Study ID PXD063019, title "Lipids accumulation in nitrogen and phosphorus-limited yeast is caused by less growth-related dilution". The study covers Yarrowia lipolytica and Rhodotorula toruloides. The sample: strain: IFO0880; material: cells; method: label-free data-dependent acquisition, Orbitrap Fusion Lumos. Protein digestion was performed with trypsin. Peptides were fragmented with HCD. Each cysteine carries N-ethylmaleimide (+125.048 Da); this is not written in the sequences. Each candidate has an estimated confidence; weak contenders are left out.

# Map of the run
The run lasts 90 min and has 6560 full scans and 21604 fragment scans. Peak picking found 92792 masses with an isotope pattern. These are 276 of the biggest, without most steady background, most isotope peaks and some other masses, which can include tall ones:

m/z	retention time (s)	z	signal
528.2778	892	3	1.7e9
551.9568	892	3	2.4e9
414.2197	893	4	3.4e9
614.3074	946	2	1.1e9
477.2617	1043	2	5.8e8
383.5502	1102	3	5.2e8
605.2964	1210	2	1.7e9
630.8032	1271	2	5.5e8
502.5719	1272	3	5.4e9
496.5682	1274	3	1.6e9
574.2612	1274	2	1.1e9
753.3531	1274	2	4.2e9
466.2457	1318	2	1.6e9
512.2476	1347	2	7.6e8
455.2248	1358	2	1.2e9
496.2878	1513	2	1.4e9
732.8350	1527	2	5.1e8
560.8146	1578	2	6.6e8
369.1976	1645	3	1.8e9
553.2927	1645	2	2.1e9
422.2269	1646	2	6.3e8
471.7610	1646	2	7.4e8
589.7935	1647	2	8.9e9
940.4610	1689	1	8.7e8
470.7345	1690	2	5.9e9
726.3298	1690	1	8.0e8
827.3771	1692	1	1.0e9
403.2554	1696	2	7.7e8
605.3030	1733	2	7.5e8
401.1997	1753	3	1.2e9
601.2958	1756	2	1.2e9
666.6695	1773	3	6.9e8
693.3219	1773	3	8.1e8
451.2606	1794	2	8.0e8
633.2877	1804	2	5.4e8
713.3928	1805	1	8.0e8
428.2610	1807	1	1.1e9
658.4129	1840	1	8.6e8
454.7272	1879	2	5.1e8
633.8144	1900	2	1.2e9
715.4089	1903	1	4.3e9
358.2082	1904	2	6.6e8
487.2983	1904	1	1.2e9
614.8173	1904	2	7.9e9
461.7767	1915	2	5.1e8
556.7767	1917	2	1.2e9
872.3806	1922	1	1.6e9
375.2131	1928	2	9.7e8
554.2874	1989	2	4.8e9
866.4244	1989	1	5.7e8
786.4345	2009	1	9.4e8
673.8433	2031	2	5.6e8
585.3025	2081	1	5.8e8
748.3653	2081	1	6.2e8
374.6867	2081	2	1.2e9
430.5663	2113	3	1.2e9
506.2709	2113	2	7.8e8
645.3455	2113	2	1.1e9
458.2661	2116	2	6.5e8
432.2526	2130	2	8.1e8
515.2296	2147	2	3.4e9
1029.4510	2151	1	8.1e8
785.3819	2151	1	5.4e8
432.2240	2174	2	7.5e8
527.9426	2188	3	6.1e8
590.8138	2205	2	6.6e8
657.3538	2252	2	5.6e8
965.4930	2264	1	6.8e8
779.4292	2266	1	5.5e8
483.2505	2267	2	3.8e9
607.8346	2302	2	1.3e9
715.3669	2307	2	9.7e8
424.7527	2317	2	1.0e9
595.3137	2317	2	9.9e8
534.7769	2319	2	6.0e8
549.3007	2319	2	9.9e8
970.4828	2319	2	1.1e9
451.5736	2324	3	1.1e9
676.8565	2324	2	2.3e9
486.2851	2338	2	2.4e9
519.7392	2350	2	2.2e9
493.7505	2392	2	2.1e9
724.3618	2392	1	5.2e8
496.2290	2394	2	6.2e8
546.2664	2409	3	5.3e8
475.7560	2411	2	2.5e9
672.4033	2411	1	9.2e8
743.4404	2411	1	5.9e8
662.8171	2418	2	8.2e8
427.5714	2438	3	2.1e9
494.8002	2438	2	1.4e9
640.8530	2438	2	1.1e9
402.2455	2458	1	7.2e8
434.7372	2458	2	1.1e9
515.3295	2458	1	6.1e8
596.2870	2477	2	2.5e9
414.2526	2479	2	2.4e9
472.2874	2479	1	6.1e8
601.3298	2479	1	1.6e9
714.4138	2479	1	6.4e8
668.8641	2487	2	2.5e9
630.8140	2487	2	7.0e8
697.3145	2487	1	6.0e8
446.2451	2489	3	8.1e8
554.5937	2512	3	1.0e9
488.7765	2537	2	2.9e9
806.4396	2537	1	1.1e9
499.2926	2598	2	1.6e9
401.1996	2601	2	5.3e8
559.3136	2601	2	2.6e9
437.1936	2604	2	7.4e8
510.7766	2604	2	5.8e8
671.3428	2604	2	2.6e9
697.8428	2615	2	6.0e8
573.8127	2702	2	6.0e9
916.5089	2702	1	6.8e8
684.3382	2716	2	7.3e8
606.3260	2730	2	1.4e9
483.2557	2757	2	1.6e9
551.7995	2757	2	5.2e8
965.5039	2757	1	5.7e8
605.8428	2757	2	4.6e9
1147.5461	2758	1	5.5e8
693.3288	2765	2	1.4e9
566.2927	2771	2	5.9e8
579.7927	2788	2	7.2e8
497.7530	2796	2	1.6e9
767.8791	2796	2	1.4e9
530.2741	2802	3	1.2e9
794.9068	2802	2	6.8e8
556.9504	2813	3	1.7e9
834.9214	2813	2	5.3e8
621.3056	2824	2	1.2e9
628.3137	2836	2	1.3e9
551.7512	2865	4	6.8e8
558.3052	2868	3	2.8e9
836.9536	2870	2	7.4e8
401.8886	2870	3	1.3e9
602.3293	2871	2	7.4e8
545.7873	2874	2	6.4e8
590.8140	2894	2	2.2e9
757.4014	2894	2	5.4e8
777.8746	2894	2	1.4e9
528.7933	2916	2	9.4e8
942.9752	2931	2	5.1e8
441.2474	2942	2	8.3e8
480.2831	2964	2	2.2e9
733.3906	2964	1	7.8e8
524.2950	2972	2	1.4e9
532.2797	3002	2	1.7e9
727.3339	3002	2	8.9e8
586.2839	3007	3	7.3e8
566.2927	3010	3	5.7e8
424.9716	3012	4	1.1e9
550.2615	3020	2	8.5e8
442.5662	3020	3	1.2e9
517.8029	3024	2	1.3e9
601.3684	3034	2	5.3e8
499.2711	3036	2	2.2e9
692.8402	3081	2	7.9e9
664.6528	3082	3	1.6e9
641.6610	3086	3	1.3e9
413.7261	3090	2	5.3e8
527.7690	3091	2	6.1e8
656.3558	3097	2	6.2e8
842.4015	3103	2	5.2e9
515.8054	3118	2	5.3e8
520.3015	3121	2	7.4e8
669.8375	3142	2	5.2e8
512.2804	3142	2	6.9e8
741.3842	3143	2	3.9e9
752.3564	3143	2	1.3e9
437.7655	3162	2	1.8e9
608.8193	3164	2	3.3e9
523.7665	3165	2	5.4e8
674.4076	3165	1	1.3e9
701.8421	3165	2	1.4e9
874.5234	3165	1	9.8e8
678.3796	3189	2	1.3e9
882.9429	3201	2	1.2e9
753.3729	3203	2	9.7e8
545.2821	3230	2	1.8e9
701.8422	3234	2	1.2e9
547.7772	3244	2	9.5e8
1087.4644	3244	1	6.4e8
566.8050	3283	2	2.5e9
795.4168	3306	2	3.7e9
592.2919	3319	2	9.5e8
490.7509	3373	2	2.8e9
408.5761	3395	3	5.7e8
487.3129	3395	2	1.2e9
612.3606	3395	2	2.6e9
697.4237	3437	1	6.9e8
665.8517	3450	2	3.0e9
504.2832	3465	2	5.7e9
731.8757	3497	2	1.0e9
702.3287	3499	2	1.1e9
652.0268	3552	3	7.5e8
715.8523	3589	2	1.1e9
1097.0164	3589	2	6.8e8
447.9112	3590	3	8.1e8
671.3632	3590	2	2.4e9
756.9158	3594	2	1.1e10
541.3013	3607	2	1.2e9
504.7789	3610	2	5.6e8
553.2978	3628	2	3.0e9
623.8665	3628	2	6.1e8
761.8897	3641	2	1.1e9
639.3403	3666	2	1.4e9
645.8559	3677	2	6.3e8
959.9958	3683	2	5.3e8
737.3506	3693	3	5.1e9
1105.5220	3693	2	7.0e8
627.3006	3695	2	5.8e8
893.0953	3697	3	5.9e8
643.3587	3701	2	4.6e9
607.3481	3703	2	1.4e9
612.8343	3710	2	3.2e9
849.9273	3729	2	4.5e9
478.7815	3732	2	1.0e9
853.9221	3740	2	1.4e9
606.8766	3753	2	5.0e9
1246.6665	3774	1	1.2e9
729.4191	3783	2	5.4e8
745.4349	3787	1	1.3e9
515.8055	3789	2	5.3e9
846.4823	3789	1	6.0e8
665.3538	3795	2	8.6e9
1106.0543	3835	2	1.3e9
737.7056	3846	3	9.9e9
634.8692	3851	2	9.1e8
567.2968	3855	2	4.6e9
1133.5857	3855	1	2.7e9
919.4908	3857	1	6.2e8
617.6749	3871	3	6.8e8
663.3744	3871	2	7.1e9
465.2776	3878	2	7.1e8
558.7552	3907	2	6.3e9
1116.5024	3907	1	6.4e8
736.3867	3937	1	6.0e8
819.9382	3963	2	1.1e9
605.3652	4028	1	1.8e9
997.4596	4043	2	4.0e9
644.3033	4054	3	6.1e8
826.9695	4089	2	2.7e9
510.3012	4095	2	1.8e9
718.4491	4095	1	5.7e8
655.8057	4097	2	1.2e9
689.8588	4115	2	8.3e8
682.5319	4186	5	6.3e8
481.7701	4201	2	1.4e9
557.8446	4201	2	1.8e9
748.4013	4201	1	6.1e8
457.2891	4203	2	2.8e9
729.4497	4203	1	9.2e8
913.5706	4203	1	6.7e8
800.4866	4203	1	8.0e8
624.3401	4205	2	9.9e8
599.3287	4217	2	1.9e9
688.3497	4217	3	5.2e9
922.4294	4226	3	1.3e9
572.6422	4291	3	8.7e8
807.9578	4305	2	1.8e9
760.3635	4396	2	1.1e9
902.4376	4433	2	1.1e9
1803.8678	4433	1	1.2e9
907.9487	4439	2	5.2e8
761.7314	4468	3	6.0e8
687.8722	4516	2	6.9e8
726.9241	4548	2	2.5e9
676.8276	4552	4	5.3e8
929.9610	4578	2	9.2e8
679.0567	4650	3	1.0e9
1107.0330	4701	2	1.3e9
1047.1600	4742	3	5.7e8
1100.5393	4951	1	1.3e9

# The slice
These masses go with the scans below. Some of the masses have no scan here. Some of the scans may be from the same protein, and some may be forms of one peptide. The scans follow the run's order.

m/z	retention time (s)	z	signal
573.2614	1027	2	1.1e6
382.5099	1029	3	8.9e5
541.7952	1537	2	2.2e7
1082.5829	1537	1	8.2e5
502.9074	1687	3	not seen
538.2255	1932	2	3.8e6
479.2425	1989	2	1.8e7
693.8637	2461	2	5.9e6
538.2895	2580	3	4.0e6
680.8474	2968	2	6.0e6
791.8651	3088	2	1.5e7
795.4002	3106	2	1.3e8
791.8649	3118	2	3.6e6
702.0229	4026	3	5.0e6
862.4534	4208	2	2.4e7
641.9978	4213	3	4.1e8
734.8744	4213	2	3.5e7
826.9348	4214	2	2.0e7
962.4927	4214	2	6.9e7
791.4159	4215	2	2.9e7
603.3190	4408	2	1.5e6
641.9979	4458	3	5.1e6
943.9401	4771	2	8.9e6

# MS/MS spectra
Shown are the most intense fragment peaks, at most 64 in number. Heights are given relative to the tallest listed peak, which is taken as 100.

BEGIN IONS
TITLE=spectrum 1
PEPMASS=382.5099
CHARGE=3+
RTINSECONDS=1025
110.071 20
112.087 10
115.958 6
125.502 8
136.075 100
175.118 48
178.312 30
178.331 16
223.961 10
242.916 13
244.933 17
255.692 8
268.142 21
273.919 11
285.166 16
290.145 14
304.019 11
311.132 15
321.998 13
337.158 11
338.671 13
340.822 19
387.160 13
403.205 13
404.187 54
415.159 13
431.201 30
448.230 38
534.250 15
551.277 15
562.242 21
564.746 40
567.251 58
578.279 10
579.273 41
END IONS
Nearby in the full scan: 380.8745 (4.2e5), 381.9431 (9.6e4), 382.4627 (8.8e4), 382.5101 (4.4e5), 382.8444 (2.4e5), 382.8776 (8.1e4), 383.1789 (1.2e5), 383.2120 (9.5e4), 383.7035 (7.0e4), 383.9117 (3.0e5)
Annotated peaks: 136.075 imm(Y); 567.251 y4; 404.187 y3; 175.118 y1; 579.273 b4; 448.230 b3; 431.201 b3-17; 562.242 b4-17; 268.142 b2-17; 285.166 b2; 551.277 a4; 290.145 y2; 387.160 y3-17; 112.087 imm(R-17)
Ranked matches:
* QRYMYNDR [strong]
Protein: Pre-mRNA splicing factor (FGENESH: predicted gene_1.308, A0A0K3C713)

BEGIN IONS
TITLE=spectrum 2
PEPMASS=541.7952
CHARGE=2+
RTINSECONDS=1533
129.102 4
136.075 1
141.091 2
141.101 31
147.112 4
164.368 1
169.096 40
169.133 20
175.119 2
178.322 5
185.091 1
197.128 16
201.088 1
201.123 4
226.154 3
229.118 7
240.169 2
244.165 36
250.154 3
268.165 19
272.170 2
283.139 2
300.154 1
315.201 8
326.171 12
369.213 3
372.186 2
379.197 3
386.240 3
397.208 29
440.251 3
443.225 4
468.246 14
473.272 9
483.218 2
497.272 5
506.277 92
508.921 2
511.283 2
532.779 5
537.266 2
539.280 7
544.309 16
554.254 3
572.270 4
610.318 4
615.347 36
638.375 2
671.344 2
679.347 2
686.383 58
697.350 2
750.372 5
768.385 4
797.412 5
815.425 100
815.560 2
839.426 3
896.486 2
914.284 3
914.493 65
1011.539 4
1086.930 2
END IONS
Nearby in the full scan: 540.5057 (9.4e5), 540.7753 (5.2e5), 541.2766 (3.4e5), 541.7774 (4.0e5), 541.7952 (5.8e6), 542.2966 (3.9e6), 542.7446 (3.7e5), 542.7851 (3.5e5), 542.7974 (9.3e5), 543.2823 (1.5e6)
Annotated peaks: 815.425 y9; 506.277 y11^2; 914.493 y10; 686.383 y8; 169.096 b2; 615.347 y7; 244.165 y2; 141.101 a2; 397.208 b4; 169.133 int(PV-28); 268.165 b3; 544.309 y6; 197.128 int(PV); 468.246 b5; 326.171 int(PVE); 473.272 y5; 315.201 y3; 539.280 b6; 229.118 int(VE); 497.272 y11-18^2; 750.372 b9-18; 797.412 y9-18; 768.385 b9; 1011.539 y11; 147.112 y1; 201.123 int(VE-28); 610.318 b7; 129.102 y1-18; 226.154 y2-18; 369.213 y4-17; 379.197 b4-18; 440.251 a5; 839.426 b10; 250.154 b3-18; 386.240 y4; 697.350 b8; 679.347 b8-18; 240.169 a3; 896.486 y10-18; 300.154 int(VEA); 201.088 int(EA)
Ranked matches:
* APVEAAASAAPK [very strong]
Protein: FGENESH: predicted gene_5.607 protein (FGENESH: predicted gene_5.607, A0A0K3CJ32)

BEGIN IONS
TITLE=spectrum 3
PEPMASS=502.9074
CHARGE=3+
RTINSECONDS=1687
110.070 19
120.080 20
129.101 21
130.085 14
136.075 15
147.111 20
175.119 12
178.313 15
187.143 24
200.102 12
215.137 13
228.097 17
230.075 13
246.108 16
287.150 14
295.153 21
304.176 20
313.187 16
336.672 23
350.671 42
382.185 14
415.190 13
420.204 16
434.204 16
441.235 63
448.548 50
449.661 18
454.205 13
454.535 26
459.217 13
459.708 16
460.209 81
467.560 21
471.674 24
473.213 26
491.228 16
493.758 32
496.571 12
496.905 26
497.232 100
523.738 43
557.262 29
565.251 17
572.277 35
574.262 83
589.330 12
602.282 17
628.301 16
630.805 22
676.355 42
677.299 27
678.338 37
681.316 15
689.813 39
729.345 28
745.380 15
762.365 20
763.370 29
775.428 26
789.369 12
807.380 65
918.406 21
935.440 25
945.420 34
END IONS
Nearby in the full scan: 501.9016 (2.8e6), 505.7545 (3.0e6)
Annotated peaks: 497.232 precursor-17^3; 807.380 y5; 441.235 b3; 350.671 b5^2; 678.338 y4; 572.277 b4; 496.905 precursor-18^3; 935.440 y6; 918.406 y6-17; 129.101 y1-18; 120.080 imm(F); 304.176 b2; 147.111 y1; 110.070 imm(H); 459.708 y6-17^2; 130.085 y1-17; 287.150 b2-17; 415.190 b6^2; 459.217 y6-18^2; 789.369 y5-18
Ranked matches:
* FRHMQECFRK [very strong]
Protein: Mitochondrial intermembrane space import and assembly protein 40 (AAT19DRAFT_13748, A0A2T0ACH2)

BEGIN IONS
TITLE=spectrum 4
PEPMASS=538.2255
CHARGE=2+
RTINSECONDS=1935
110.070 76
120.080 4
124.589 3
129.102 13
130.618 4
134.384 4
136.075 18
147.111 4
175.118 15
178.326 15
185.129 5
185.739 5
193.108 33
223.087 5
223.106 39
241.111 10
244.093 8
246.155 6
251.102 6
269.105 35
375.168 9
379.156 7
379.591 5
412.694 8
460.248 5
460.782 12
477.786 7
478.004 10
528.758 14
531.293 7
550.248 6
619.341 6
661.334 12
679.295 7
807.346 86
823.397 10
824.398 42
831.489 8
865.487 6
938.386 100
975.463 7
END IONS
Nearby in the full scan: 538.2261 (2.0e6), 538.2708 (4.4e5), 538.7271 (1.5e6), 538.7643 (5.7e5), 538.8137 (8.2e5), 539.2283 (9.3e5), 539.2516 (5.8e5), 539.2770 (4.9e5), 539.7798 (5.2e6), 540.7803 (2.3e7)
Annotated peaks: 938.386 y6; 807.346 y5; 110.070 imm(H); 269.105 b2; 175.118 y1; 241.111 a2; 379.156 b3-18; 679.295 y4; 550.248 y3; 120.080 imm(F)
Ranked matches:
* HMQECFR [strong]
Protein: Mitochondrial intermembrane space import and assembly protein 40 (AAT19DRAFT_13748, A0A2T0ACH2)

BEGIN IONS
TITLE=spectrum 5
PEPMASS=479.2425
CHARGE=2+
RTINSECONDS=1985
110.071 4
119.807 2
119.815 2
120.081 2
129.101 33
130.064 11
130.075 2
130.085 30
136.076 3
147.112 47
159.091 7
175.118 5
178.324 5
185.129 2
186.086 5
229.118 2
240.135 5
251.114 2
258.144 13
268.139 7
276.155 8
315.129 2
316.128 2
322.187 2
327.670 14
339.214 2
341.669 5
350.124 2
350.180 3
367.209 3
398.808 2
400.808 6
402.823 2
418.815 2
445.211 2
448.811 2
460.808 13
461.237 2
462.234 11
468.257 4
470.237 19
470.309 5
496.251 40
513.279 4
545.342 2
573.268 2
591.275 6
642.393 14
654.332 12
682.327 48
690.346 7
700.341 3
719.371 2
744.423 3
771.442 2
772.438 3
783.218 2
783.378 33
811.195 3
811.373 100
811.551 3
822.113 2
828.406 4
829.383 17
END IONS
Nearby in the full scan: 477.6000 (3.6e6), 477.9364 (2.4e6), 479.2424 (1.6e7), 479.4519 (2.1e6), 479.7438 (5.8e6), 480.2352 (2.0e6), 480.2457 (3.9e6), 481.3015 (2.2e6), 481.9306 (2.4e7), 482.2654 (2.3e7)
Annotated peaks: 811.373 b6; 682.327 b5; 147.112 y1; 496.251 b4; 783.378 a6; 129.101 y1-18; 130.085 y1-17; 470.237 precursor-18^2; 258.144 y2-18; 654.332 a5; 462.234 y3; 276.155 y2; 268.139 b2; 159.091 imm(W); 690.346 y5; 591.275 y4; 341.669 b5^2; 468.257 a4; 367.209 b3; 350.180 b3-17; 316.128 int(EW); 573.268 y4-18; 229.118 int(VE); 251.114 b2-17; 445.211 y3-17; 339.214 a3
Ranked matches:
* [Gln->pyro-Glu]-QRVEWEK [strong]
Protein: Pre-mRNA splicing factor (FGENESH: predicted gene_1.308, A0A0K3C713)

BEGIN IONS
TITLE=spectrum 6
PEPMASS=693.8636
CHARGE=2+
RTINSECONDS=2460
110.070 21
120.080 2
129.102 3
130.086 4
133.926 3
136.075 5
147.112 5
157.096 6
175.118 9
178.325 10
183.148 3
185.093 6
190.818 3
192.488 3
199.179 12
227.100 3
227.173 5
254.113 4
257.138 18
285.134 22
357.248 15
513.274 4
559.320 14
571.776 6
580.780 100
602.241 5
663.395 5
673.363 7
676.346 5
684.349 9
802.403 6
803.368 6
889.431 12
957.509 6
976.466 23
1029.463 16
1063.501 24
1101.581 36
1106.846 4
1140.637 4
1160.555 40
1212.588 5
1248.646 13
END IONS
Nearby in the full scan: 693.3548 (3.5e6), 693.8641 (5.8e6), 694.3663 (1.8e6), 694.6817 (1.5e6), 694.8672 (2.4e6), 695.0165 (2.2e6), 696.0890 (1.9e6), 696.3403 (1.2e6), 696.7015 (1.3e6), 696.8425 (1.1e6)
Annotated peaks: 580.780 y11^2; 1160.555 y11; 1063.501 y10; 976.466 y9; 559.320 y5; 199.179 a2; 889.431 y8; 175.118 y1; 673.363 y6; 157.096 int(PS-28); 185.093 int(PS); 571.776 y11-18^2; 802.403 y7; 1212.588 b12; 227.173 b2; 602.241 int(PSSSEN)
Ranked matches:
* LLPSSSENPSSLR [very strong]
Protein: FGENESH: predicted gene_5.607 protein (FGENESH: predicted gene_5.607, A0A0K3CJ32)

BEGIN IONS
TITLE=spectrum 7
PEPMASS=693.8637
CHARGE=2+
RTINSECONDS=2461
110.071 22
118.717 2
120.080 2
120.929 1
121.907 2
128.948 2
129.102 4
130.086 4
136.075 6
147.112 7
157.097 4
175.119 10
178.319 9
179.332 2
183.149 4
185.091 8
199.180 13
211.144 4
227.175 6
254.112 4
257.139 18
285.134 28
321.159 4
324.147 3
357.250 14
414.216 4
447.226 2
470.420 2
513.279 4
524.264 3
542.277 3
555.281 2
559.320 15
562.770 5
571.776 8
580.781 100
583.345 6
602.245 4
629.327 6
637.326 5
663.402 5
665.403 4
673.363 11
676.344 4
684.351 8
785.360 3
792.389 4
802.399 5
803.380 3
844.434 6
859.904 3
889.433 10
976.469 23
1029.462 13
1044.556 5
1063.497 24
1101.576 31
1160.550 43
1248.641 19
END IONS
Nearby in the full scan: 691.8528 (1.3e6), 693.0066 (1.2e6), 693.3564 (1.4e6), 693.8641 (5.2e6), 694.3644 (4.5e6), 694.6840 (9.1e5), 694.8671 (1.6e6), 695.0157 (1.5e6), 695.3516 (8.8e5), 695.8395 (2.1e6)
Same precursor as scan 6 and at about the same time. The peaks in common include that scan's y5, y6, y7, y8, y9, y10, y11 and y11^2.
Annotated peaks: 580.781 y11^2; 1160.550 y11; 1063.497 y10; 976.469 y9; 559.320 y5; 199.180 a2; 673.363 y6; 175.119 y1; 889.433 y8; 571.776 y11-18^2; 185.091 int(PS); 227.175 b2; 637.326 y12^2; 802.399 y7; 157.097 int(PS-28); 183.149 int(LP-28); 211.144 int(LP); 602.245 int(PSSSEN)
Ranked matches:
* LLPSSSENPSSLR [very strong]
Protein: FGENESH: predicted gene_5.607 protein (FGENESH: predicted gene_5.607, A0A0K3CJ32)

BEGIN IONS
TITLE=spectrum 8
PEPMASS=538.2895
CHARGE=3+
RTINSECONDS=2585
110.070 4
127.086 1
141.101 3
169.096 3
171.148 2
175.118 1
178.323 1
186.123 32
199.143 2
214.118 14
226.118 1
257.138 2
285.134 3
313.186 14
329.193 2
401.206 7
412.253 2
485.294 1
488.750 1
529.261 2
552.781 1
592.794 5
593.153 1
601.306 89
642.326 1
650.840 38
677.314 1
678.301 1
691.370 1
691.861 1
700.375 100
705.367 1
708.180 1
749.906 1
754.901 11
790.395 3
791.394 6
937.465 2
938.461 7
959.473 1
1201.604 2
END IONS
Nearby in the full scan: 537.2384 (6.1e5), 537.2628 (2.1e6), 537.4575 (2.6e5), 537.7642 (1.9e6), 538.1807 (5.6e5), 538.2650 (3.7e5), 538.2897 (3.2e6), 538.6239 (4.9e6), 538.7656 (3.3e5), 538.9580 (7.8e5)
Annotated peaks: 700.375 y12^2; 601.306 y10^2; 650.840 y11^2; 186.123 a2; 214.118 b2; 313.186 b3; 592.794 y10-17^2; 329.193 y3; 171.148 int(VV-28); 199.143 int(VV); 1201.604 y10; 412.253 b4; 552.781 y9^2; 488.750 y8^2; 749.906 y13^2; 485.294 y4; 691.861 y12-17^2; 959.473 y8-17; 226.118 int(PQ); 642.326 y11-17^2; 175.118 y1; 691.370 b12^2
Ranked matches:
* NVVVPQTFNERPGR [very strong]
Protein: 40S ribosomal protein S17 (AAT19DRAFT_13224, A0A2T0ADX7)

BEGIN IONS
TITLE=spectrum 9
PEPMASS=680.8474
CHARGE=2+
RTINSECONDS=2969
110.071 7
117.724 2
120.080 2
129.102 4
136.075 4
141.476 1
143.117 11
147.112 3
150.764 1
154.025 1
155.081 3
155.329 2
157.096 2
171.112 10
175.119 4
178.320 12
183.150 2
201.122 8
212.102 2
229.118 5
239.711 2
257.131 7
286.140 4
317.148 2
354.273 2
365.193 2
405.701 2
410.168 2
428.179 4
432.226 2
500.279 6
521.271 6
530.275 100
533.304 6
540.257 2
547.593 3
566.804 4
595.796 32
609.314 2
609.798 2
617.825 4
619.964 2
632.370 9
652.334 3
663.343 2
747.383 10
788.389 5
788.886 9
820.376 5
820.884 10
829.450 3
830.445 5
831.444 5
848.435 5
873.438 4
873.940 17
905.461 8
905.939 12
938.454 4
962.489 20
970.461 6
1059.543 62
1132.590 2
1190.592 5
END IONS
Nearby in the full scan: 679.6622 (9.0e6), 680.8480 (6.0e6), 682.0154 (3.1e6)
Annotated peaks: 530.275 y11^2; 1059.543 y11; 595.796 y12^2; 962.489 y10; 143.117 a2; 171.112 b2; 632.370 y6; 905.461 y9; 201.122 int(SL); 533.304 y5; 521.271 y11-18^2; 831.444 y8-18 M+1; 1190.592 y12; 830.445 y8-18; 175.119 y1; 428.179 int(PGGTD); 155.081 int(PG); 212.102 int(PGG); 365.193 y7-18^2
Ranked matches:
* AVMPGGTDVSASLR [very strong]
Protein: Pre-mRNA splicing factor (FGENESH: predicted gene_1.308, A0A0K3C713)

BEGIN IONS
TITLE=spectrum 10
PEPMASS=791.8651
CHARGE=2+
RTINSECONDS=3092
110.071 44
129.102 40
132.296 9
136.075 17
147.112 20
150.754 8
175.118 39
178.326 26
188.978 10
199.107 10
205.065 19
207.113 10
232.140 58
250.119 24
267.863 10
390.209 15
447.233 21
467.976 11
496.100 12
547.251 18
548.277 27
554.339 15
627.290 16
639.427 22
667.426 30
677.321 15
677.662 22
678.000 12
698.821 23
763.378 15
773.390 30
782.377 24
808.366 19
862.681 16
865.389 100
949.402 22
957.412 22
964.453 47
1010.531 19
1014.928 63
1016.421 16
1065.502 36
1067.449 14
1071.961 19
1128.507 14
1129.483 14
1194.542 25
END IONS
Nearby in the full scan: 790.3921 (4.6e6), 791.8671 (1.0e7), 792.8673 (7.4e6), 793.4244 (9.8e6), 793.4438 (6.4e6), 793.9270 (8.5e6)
Annotated peaks: 865.389 y7; 964.453 y8; 129.102 y1-18; 1065.502 y9; 1194.542 y10; 147.112 y1; 808.366 y6; 677.321 y5
Ranked matches:
* LAGM[Oxidation]ETVGMDQWTK [very strong]
Protein: Methylthioribulose-1-phosphate dehydratase (MDE1, A0A2T0A564)

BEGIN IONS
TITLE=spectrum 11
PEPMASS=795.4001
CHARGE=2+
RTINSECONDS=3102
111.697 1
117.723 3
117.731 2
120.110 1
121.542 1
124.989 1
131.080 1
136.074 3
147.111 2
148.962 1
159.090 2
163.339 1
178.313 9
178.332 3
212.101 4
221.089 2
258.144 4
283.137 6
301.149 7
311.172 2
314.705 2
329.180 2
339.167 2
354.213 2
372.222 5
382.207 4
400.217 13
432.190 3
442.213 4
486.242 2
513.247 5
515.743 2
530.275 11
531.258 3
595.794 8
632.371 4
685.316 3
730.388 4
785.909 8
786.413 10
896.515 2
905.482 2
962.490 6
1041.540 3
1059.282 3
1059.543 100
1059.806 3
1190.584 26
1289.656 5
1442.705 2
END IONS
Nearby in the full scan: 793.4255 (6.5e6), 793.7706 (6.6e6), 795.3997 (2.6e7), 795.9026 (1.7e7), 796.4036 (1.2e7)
Compared with scan 9, this peptide measures about 229.11 Da heavier. Recurring here: scan 9's y6, y9, y10, y11, y11^2, y12 and y12^2. Moved by the same mass: scan 9's b2 to 400.217 (b5 here).
Annotated peaks: 1059.543 y11; 1190.584 y12; 400.217 b5; 530.275 y11^2; 595.794 y12^2; 301.149 b4; 962.490 y10; 283.137 b4-18; 372.222 a5; 1289.656 y13; 513.247 b6-18; 212.101 b3-18; 382.207 b5-18; 632.371 y6; 258.144 int(SAV); 531.258 b6; 1041.540 y11-18; 905.482 y9; 329.180 int(ASAV)
Ranked matches:
* AASAVMPGGTDVSASLR [strong]
Protein: Pre-mRNA splicing factor (FGENESH: predicted gene_1.308, A0A0K3C713)

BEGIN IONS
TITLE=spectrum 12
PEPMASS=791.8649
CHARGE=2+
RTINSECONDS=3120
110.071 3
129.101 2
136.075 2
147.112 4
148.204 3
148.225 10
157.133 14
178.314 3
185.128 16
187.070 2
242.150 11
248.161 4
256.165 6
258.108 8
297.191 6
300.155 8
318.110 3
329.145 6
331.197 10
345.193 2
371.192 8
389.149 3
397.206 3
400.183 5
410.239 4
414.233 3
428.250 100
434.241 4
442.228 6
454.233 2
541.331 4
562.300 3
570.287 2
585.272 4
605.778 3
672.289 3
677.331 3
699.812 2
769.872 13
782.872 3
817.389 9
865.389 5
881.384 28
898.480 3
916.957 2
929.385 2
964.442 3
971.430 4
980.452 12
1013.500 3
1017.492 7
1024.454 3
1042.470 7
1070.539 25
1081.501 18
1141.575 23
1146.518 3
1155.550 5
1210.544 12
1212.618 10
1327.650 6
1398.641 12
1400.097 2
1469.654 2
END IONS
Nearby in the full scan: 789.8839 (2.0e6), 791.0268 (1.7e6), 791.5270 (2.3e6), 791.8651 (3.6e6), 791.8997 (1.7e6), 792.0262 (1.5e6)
Annotated peaks: 881.384 y7; 1081.501 y9; 185.128 b2; 157.133 a2; 980.452 y8; 1210.544 y10; 242.150 b3; 817.389 y7-64; 248.161 y2; 434.241 y3; 147.112 y1; 585.272 b6-18; 677.331 y5; 782.872 precursor-18^2; 562.300 y4; 605.778 y10^2; 318.110 int(GME); 389.149 int(AGME); 1469.654 y13; 699.812 y12^2; 129.101 y1-18
Ranked matches:
* LAGMETVGM[Oxidation]DQWTK [very strong]
Protein: Methylthioribulose-1-phosphate dehydratase (MDE1, A0A2T0A564)

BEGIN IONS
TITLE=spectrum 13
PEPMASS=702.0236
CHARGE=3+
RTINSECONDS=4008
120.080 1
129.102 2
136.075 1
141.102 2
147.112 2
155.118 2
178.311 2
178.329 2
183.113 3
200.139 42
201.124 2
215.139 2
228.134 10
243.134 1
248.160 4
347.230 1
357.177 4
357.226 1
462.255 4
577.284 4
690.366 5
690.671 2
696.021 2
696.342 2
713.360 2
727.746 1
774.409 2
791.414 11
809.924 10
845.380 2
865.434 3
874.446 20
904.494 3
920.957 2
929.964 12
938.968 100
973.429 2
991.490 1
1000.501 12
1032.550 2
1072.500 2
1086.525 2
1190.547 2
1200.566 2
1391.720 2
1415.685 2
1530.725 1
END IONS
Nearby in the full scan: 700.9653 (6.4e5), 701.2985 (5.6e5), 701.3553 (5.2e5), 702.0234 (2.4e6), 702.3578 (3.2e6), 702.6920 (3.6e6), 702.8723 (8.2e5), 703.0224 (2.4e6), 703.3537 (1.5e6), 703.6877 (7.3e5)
Annotated peaks: 938.968 y16^2; 200.139 a2; 874.446 y15^2; 929.964 y16-18^2; 791.414 y7; 809.924 y14^2; 228.134 b2; 690.366 y6; 357.177 b3; 248.160 y2; 577.284 y5; 462.255 y4; 904.494 y8; 183.113 int(VT-18); 865.434 y15-18^2; 713.360 b6; 215.139 int(LT); 201.124 int(VT); 1200.566 b10; 1072.500 b9; 1032.550 y9; 129.102 y1-18; 774.409 y13^2; 696.021 precursor-18^3; 147.112 y1; 696.342 precursor-17^3; 1391.720 y12; 347.230 y3; 243.134 int(IE); 120.080 imm(F)
Ranked matches:
* NIEEARPFDQLTIDDVTK [very strong]
Protein: ATP synthase subunit d, mitochondrial (AAT19DRAFT_14912, A0A2T0A9B8)

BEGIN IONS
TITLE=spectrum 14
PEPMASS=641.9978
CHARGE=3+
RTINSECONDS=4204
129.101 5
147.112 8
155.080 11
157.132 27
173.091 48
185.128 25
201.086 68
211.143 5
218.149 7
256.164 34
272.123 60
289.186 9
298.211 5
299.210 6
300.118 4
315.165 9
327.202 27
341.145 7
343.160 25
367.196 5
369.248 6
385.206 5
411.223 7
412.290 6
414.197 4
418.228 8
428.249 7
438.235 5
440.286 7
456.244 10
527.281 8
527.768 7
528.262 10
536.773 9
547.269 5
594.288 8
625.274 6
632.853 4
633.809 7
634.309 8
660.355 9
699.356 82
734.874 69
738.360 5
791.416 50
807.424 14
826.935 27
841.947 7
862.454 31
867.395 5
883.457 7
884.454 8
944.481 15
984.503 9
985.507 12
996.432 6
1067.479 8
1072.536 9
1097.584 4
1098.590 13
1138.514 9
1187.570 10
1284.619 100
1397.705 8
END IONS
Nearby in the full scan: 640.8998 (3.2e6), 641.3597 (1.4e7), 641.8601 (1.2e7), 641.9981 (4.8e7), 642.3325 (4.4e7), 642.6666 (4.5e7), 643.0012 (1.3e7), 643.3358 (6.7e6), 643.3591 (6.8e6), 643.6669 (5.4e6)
Annotated peaks: 1284.619 y11; 699.356 y12^2; 734.874 y13^2; 201.086 b2; 272.123 b3; 791.416 y14^2; 173.091 a2; 256.164 int(AAL); 862.454 y16^2; 826.935 y15^2; 157.132 int(AL-28); 327.202 int(AALA); 343.160 b4; 185.128 int(AL); 944.481 y8; 807.424 y7; 528.262 y9-17^2; 456.244 b5; 1187.570 y10; 660.355 y6; 315.165 a4; 1072.536 y9; 289.186 y3; 536.773 y9^2; 418.228 y4; 527.281 b6; 594.288 y10^2; 1397.705 y12; 147.112 y1; 634.309 y11-18^2 M+1; 633.809 y11-18^2; 428.249 a5; 341.145 int(PDQ); 218.149 y2; 527.768 y9-18^2; 369.248 int(ALAL); 625.274 int(PDQHF); 738.360 int(PDQHFL); 298.211 int(LAL); 129.101 y1-18; 438.235 b5-18; 211.143 int(LP); 547.269 y5; 385.206 int(EAAL)
Ranked matches:
* AEAALALPDQHFLEEAAK [very strong]
Protein: Mitochondrial intermembrane space import and assembly protein 40 (AAT19DRAFT_13748, A0A2T0ACH2)

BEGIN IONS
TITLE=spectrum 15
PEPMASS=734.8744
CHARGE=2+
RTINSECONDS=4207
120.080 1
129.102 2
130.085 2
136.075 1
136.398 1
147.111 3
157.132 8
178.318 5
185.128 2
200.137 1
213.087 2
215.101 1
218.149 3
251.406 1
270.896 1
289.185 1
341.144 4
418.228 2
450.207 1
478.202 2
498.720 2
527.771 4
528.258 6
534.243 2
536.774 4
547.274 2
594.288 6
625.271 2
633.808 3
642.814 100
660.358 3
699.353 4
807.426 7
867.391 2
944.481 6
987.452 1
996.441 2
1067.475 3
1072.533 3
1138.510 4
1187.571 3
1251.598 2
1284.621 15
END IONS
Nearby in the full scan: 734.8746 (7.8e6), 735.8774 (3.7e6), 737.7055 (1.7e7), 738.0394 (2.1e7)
Compared with scan 14, the neutral mass is about 455.24 Da lighter. The two peak together, so the shorter may have broken off the longer in the ion source. Recurring here: that scan's y7, y8, y9, y9^2, y10, y10^2, y11 and y12^2.
Annotated peaks: 642.814 y11^2; 1284.621 y11; 157.132 a2; 807.426 y7; 594.288 y10^2; 528.258 y9-17^2; 944.481 y8; 341.144 int(PDQ); 536.774 y9^2; 699.353 y12^2; 527.771 y9-18^2; 660.358 y6; 147.111 y1; 1187.571 y10; 1072.533 y9; 633.808 y11-18^2; 218.149 y2; 129.102 y1-18; 213.087 int(PD); 185.128 b2; 625.271 int(PDQHF); 1251.598 b11; 418.228 y4; 547.274 y5; 130.085 y1-17; 478.202 int(PDQH); 289.185 y3; 120.080 imm(F); 200.137 y2-18
Ranked matches:
* ALPDQHFLEEAAK [very strong]
Protein: Mitochondrial intermembrane space import and assembly protein 40 (AAT19DRAFT_13748, A0A2T0ACH2)

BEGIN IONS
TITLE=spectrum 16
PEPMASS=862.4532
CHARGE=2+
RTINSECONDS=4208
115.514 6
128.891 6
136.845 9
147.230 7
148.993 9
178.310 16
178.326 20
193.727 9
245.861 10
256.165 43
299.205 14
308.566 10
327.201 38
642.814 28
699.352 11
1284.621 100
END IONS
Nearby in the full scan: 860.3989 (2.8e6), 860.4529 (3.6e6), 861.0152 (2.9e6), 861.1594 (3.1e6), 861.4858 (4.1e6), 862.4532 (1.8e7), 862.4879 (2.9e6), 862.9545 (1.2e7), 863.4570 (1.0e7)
Against scan 14, this peptide measures about 200.08 Da lighter. Shared peaks include that scan's y11 and y12^2. Moved by the same mass: that scan's b5 to 256.165 (b3 here), b6 to 327.201 (b4 here).
Annotated peaks: 1284.621 y11; 256.165 b3; 327.201 b4; 642.814 y11^2; 299.205 a4; 699.352 y12^2
Ranked matches:
* AALALPDQHFLEEAAK [weak]
Protein: Mitochondrial intermembrane space import and assembly protein 40 (AAT19DRAFT_13748, A0A2T0ACH2), if the peptide is right

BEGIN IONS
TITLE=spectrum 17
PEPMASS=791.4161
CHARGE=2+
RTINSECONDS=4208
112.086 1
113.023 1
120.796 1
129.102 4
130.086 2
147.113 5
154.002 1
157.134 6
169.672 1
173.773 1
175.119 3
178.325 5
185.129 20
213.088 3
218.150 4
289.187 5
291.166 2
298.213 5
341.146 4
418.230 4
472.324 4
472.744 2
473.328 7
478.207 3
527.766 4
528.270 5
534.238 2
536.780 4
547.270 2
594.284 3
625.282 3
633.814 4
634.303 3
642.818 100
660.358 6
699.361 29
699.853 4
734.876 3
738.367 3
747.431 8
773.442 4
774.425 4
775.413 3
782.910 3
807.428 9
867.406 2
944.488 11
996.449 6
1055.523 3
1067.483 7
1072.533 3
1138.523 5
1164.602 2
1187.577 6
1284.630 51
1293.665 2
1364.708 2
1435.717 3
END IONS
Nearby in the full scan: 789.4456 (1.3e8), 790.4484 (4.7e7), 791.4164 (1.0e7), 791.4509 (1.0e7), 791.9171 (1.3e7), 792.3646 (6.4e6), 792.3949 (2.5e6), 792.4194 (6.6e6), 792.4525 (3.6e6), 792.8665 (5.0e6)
Relative to scan 15, the neutral mass is about 113.08 Da heavier. Shared peaks include scan 15's y8, y9, y9^2, y10, y10^2, y11, y11^2 and y12^2. Shifted by that mass: scan 15's b2 to 298.213 (b3 here), b11 to 1364.708 (b12 here).
Annotated peaks: 642.818 y11^2; 1284.630 y11; 699.361 y12^2; 185.129 b2; 944.488 y8; 807.428 y7; 157.134 a2; 660.358 y6; 1187.577 y10; 528.270 y9-17^2; 298.213 b3; 147.113 y1; 289.187 y3; 129.102 y1-18; 218.150 y2; 418.230 y4; 527.766 y9-18^2; 633.814 y11-18^2; 341.146 int(PDQ); 536.780 y9^2; 734.876 y13^2; 1055.523 y9-17; 775.413 b7; 1072.533 y9; 594.284 y10^2; 478.207 int(PDQH); 634.303 y11-17^2; 1435.717 b13; 213.088 int(PD); 782.910 precursor-17^2; 547.270 y5; 1364.708 b12; 1293.665 b11; 472.744 y8^2; 130.086 y1-17; 1164.602 b10
Ranked matches:
* LALPDQHFLEEAAK [very strong]
Protein: Mitochondrial intermembrane space import and assembly protein 40 (AAT19DRAFT_13748, A0A2T0ACH2)

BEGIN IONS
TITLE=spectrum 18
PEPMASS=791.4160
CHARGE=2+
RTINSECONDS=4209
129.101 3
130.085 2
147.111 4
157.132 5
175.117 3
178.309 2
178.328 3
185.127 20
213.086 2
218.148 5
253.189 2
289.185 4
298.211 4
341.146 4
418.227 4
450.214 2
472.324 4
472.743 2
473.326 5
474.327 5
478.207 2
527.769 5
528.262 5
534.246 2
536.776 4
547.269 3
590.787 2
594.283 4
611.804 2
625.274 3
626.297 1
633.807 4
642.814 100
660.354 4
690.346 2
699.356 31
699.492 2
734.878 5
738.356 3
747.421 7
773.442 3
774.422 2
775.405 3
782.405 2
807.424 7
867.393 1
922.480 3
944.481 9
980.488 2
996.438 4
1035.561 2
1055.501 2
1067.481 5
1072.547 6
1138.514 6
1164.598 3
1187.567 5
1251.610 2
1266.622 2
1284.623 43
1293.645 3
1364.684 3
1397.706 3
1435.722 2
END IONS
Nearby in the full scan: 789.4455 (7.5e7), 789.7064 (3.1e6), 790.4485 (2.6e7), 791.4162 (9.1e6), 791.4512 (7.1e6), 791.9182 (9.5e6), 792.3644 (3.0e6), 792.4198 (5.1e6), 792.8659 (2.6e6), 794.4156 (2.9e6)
Same precursor as scan 17 and at about the same time. Shared peaks include that scan's y9, y9^2, y10, y10^2, y11, y11^2, y12^2 and y13^2.
Annotated peaks: 642.814 y11^2; 1284.623 y11; 699.356 y12^2; 185.127 b2; 944.481 y8; 807.424 y7; 1072.547 y9; 157.132 a2; 527.769 y9-18^2; 528.262 y9-17^2; 218.148 y2; 1187.567 y10; 734.878 y13^2; 536.776 y9^2; 660.354 y6; 298.211 b3; 147.111 y1; 289.185 y3; 418.227 y4; 633.807 y11-18^2; 594.283 y10^2; 341.146 int(PDQ); 129.101 y1-18; 547.269 y5; 1397.706 y12; 1293.645 b11; 1364.684 b12; 738.356 int(PDQHFL); 625.274 int(PDQHF); 1164.598 b10; 775.405 b7; 922.480 b8; 130.085 y1-17; 1266.622 y11-18; 1055.501 y9-17; 1435.722 b13; 1035.561 b9; 478.207 int(PDQH); 213.086 int(PD); 782.405 precursor-18^2; 690.346 y12-18^2; 472.743 y8^2
Ranked matches:
* LALPDQHFLEEAAK [very strong]
Protein: Mitochondrial intermembrane space import and assembly protein 40 (AAT19DRAFT_13748, A0A2T0ACH2)

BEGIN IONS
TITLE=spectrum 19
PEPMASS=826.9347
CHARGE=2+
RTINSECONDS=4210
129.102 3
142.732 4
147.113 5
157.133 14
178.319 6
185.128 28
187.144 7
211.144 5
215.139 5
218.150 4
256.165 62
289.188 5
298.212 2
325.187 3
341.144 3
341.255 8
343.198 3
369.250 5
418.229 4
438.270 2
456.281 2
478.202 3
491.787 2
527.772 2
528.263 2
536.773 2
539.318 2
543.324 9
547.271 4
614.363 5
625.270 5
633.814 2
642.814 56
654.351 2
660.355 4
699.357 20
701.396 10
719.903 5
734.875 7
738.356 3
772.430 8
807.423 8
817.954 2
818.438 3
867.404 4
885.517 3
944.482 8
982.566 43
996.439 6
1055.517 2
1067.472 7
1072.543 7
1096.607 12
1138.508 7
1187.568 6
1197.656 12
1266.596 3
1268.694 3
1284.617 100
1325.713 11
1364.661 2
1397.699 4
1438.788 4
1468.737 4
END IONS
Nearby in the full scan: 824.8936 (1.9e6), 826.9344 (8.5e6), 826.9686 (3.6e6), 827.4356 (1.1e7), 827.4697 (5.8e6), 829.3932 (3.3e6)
Against scan 17, the neutral mass is about 71.04 Da heavier. The two peak together, so the shorter may have broken off the longer in the ion source. Recurring here: scan 17's y8, y9, y9^2, y10, y11, y11^2, y12^2 and y13^2. Shifted by that mass: that scan's b2 to 256.165 (b3 here), b3 to 369.250 (b4 here).
Annotated peaks: 1284.617 y11; 256.165 b3; 642.814 y11^2; 185.128 b2; 699.357 y12^2; 157.133 a2; 341.255 a4; 944.482 y8; 807.423 y7; 734.875 y13^2; 1072.543 y9; 1187.568 y10; 369.250 b4; 147.113 y1; 289.188 y3; 211.144 int(LP); 625.270 int(PDQHF); 418.229 y4; 1397.699 y12; 660.355 y6; 1468.737 y13; 547.271 y5; 218.150 y2; 478.202 int(PDQH); 341.144 int(PDQ); 738.356 int(PDQHFL); 129.102 y1-18; 536.773 y9^2; 1055.517 y9-17; 633.814 y11-18^2; 528.263 y9-17^2; 298.212 int(LAL); 527.772 y9-18^2
Ranked matches:
* ALALPDQHFLEEAAK [very strong]
Protein: Mitochondrial intermembrane space import and assembly protein 40 (AAT19DRAFT_13748, A0A2T0ACH2)

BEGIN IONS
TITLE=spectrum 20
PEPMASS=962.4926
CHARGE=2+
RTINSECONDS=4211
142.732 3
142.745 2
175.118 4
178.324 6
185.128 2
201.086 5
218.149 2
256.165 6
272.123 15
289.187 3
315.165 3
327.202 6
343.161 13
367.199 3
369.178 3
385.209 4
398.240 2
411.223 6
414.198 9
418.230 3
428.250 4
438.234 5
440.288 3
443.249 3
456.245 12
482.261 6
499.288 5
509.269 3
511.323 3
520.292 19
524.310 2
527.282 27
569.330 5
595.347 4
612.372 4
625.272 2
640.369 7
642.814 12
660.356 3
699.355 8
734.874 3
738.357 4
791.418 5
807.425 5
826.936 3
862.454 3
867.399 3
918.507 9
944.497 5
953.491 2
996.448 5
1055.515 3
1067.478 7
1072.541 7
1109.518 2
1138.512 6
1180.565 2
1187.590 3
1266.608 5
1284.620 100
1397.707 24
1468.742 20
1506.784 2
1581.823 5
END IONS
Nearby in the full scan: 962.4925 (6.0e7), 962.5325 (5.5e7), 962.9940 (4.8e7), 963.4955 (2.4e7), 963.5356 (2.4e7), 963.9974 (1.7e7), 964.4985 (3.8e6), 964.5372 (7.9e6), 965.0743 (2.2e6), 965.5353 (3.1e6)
The same neutral mass as scan 14, at another charge and at about the same time. The peaks in common include scan 14's y9, y11, y12, y12^2, y13^2, y14^2, y15^2 and y16^2.
Annotated peaks: 1284.620 y11; 527.282 b6; 1397.707 y12; 1468.742 y13; 272.123 b3; 343.161 b4; 456.245 b5; 642.814 y11^2; 699.355 y12^2; 1072.541 y9; 640.369 b7; 327.202 int(AALA); 256.165 int(AAL); 499.288 a6; 201.086 b2; 807.425 y7; 791.418 y14^2; 1581.823 y14; 438.234 b5-18; 1266.608 y11-18; 428.250 a5; 385.209 int(EAAL); 612.372 a7; 738.357 int(PDQHFL); 734.874 y13^2; 826.936 y15^2; 418.230 y4; 509.269 b6-18; 315.165 a4; 1055.515 y9-17; 289.187 y3; 660.356 y6; 862.454 y16^2; 218.149 y2; 953.491 precursor-18^2; 625.272 int(PDQHF); 185.128 int(AL)
Ranked matches:
* AEAALALPDQHFLEEAAK [very strong]
Protein: Mitochondrial intermembrane space import and assembly protein 40 (AAT19DRAFT_13748, A0A2T0ACH2)

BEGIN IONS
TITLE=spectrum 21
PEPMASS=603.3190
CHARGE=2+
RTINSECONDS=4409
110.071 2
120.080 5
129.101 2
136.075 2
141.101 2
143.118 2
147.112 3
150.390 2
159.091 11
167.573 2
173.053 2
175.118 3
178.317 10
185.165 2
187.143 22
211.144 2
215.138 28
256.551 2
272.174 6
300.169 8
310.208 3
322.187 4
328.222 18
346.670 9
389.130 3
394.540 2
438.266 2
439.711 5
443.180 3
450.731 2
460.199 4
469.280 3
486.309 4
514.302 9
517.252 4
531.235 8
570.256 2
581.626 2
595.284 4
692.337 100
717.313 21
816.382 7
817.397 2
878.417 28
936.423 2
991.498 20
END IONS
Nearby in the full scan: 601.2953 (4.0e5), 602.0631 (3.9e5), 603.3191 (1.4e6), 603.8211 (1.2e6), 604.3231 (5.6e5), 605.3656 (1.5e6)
Annotated peaks: 692.337 y6; 215.138 b2; 878.417 y7; 187.143 a2; 991.498 y8; 328.222 b3; 159.091 imm(W); 514.302 b4; 346.670 y6^2; 300.169 int(LW); 272.174 int(LW-28); 120.080 imm(F); 439.711 y7^2; 595.284 y5; 486.309 a4; 322.187 y2; 175.118 y1; 310.208 b3-18
Ranked matches:
* TLLWPGSEFR [very strong]
Protein: Methylthioribulose-1-phosphate dehydratase (MDE1, A0A2T0A564)

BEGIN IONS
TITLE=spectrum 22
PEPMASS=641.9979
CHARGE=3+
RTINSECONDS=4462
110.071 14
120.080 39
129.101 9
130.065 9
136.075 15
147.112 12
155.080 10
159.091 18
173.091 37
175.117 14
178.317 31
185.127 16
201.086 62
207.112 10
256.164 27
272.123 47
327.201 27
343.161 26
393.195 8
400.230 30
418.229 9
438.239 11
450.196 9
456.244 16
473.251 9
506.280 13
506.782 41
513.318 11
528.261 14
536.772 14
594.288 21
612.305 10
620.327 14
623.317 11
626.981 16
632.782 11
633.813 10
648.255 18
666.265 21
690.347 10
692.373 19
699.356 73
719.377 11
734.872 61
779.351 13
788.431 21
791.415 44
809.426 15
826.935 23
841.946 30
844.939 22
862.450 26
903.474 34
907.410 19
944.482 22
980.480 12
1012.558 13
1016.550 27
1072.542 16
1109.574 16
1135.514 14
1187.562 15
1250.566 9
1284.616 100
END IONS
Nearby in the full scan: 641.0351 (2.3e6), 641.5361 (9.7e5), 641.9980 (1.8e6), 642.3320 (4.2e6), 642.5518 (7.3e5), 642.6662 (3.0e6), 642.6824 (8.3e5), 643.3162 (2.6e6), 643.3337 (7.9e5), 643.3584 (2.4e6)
The same precursor as scan 14, but 4 min later. The peaks in common include scan 14's y10, y10^2, y11, y12^2, y13^2, y14^2, y15^2 and y16^2.
Annotated peaks: 1284.616 y11; 699.356 y12^2; 201.086 b2; 734.872 y13^2; 272.123 b3; 791.415 y14^2; 120.080 imm(F); 173.091 a2; 256.164 int(AAL); 327.201 int(AALA); 343.161 b4; 862.450 y16^2; 826.935 y15^2; 944.482 y8; 594.288 y10^2; 456.244 b5; 185.127 int(AL); 1072.542 y9; 1187.562 y10; 536.772 y9^2; 528.261 y9-17^2; 110.071 imm(H); 147.112 y1; 438.239 b5-18; 690.347 y12-18^2; 633.813 y11-18^2; 129.101 y1-18; 418.229 y4
Ranked matches:
* AEAALALPDQHFLEEAAK [very strong]
Protein: Mitochondrial intermembrane space import and assembly protein 40 (AAT19DRAFT_13748, A0A2T0ACH2)

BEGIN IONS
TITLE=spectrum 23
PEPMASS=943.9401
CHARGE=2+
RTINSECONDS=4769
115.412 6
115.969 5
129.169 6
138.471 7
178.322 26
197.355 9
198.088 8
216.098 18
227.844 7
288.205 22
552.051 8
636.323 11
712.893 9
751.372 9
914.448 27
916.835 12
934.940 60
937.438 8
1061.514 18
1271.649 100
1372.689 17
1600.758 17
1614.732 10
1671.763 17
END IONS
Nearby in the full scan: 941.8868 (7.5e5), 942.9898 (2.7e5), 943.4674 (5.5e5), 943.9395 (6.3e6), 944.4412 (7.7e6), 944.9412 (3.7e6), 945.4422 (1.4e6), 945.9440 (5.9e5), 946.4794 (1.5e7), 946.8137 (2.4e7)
Annotated peaks: 1271.649 y10; 934.940 precursor-18^2; 914.448 y7; 288.205 y2; 216.098 b2; 1061.514 y8; 1671.763 y13; 1372.689 y11; 1600.758 y12; 636.323 y10^2; 751.372 y6; 198.088 b2-18
Ranked matches:
* QSACTPLFYNAYDLR [very strong]
Protein: Methylthioribulose-1-phosphate dehydratase (MDE1, A0A2T0A564)

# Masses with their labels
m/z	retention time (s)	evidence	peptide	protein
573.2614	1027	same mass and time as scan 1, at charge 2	QRYMYNDR	Pre-mRNA splicing factor (A0A0K3C713)
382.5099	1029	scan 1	QRYMYNDR	Pre-mRNA splicing factor (A0A0K3C713)
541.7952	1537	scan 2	APVEAAASAAPK	FGENESH: predicted gene_5.607 protein (A0A0K3CJ32)
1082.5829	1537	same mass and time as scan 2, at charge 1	APVEAAASAAPK	FGENESH: predicted gene_5.607 protein (A0A0K3CJ32)
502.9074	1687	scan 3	FRHMQECFRK	Mitochondrial intermembrane space import and assembly protein 40 (A0A2T0ACH2)
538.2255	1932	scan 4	HMQECFR	Mitochondrial intermembrane space import and assembly protein 40 (A0A2T0ACH2)
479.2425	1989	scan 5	[Gln->pyro-Glu]-QRVEWEK	Pre-mRNA splicing factor (A0A0K3C713)
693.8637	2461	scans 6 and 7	LLPSSSENPSSLR	FGENESH: predicted gene_5.607 protein (A0A0K3CJ32)
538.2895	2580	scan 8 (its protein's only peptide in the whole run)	NVVVPQTFNERPGR	40S ribosomal protein S17 (A0A2T0ADX7) (rests on one peptide)
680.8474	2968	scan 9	AVMPGGTDVSASLR	Pre-mRNA splicing factor (A0A0K3C713)
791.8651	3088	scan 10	LAGM[Oxidation]ETVGMDQWTK	MDE1
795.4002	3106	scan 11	AASAVMPGGTDVSASLR	Pre-mRNA splicing factor (A0A0K3C713)
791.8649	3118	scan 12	LAGMETVGM[Oxidation]DQWTK	MDE1
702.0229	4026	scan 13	NIEEARPFDQLTIDDVTK	ATP synthase subunit d, mitochondrial (A0A2T0A9B8)
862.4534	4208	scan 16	AALALPDQHFLEEAAK (uncertain)	Mitochondrial intermembrane space import and assembly protein 40 (A0A2T0ACH2), if the peptide is right
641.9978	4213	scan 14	AEAALALPDQHFLEEAAK	Mitochondrial intermembrane space import and assembly protein 40 (A0A2T0ACH2)
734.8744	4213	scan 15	ALPDQHFLEEAAK	Mitochondrial intermembrane space import and assembly protein 40 (A0A2T0ACH2)
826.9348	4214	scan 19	ALALPDQHFLEEAAK	Mitochondrial intermembrane space import and assembly protein 40 (A0A2T0ACH2)
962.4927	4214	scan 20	AEAALALPDQHFLEEAAK	Mitochondrial intermembrane space import and assembly protein 40 (A0A2T0ACH2)
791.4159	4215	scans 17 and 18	LALPDQHFLEEAAK	Mitochondrial intermembrane space import and assembly protein 40 (A0A2T0ACH2)
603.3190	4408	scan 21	TLLWPGSEFR	MDE1
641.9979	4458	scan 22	AEAALALPDQHFLEEAAK	Mitochondrial intermembrane space import and assembly protein 40 (A0A2T0ACH2)
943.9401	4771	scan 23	QSACTPLFYNAYDLR	MDE1

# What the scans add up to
- Scans 1, 5, 9 and 11: 4 peptides of Pre-mRNA splicing factor (FGENESH: predicted gene_1.308, A0A0K3C713). These scans cover residues 215-221, 400-416 and 694-701 of its 728 residues.
- Scans 2, 6 and 7: 2 peptides of FGENESH: predicted gene_5.607 protein (FGENESH: predicted gene_5.607, A0A0K3CJ32). These scans cover residues 318-329 and 588-600 of its 665 residues.
- Scans 3, 4, 14, 15, 17, 18, 19, 20 and 22: 6 peptides of Mitochondrial intermembrane space import and assembly protein 40 (AAT19DRAFT_13748, A0A2T0ACH2). These scans cover residues 212-221 and 246-263 of its 278 residues. Scan 16 may belong here too.
- Scans 10, 12, 21 and 23: 3 peptides of Methylthioribulose-1-phosphate dehydratase (MDE1, A0A2T0A564). These scans cover residues 97-111, 128-137 and 229-242 of its 243 residues.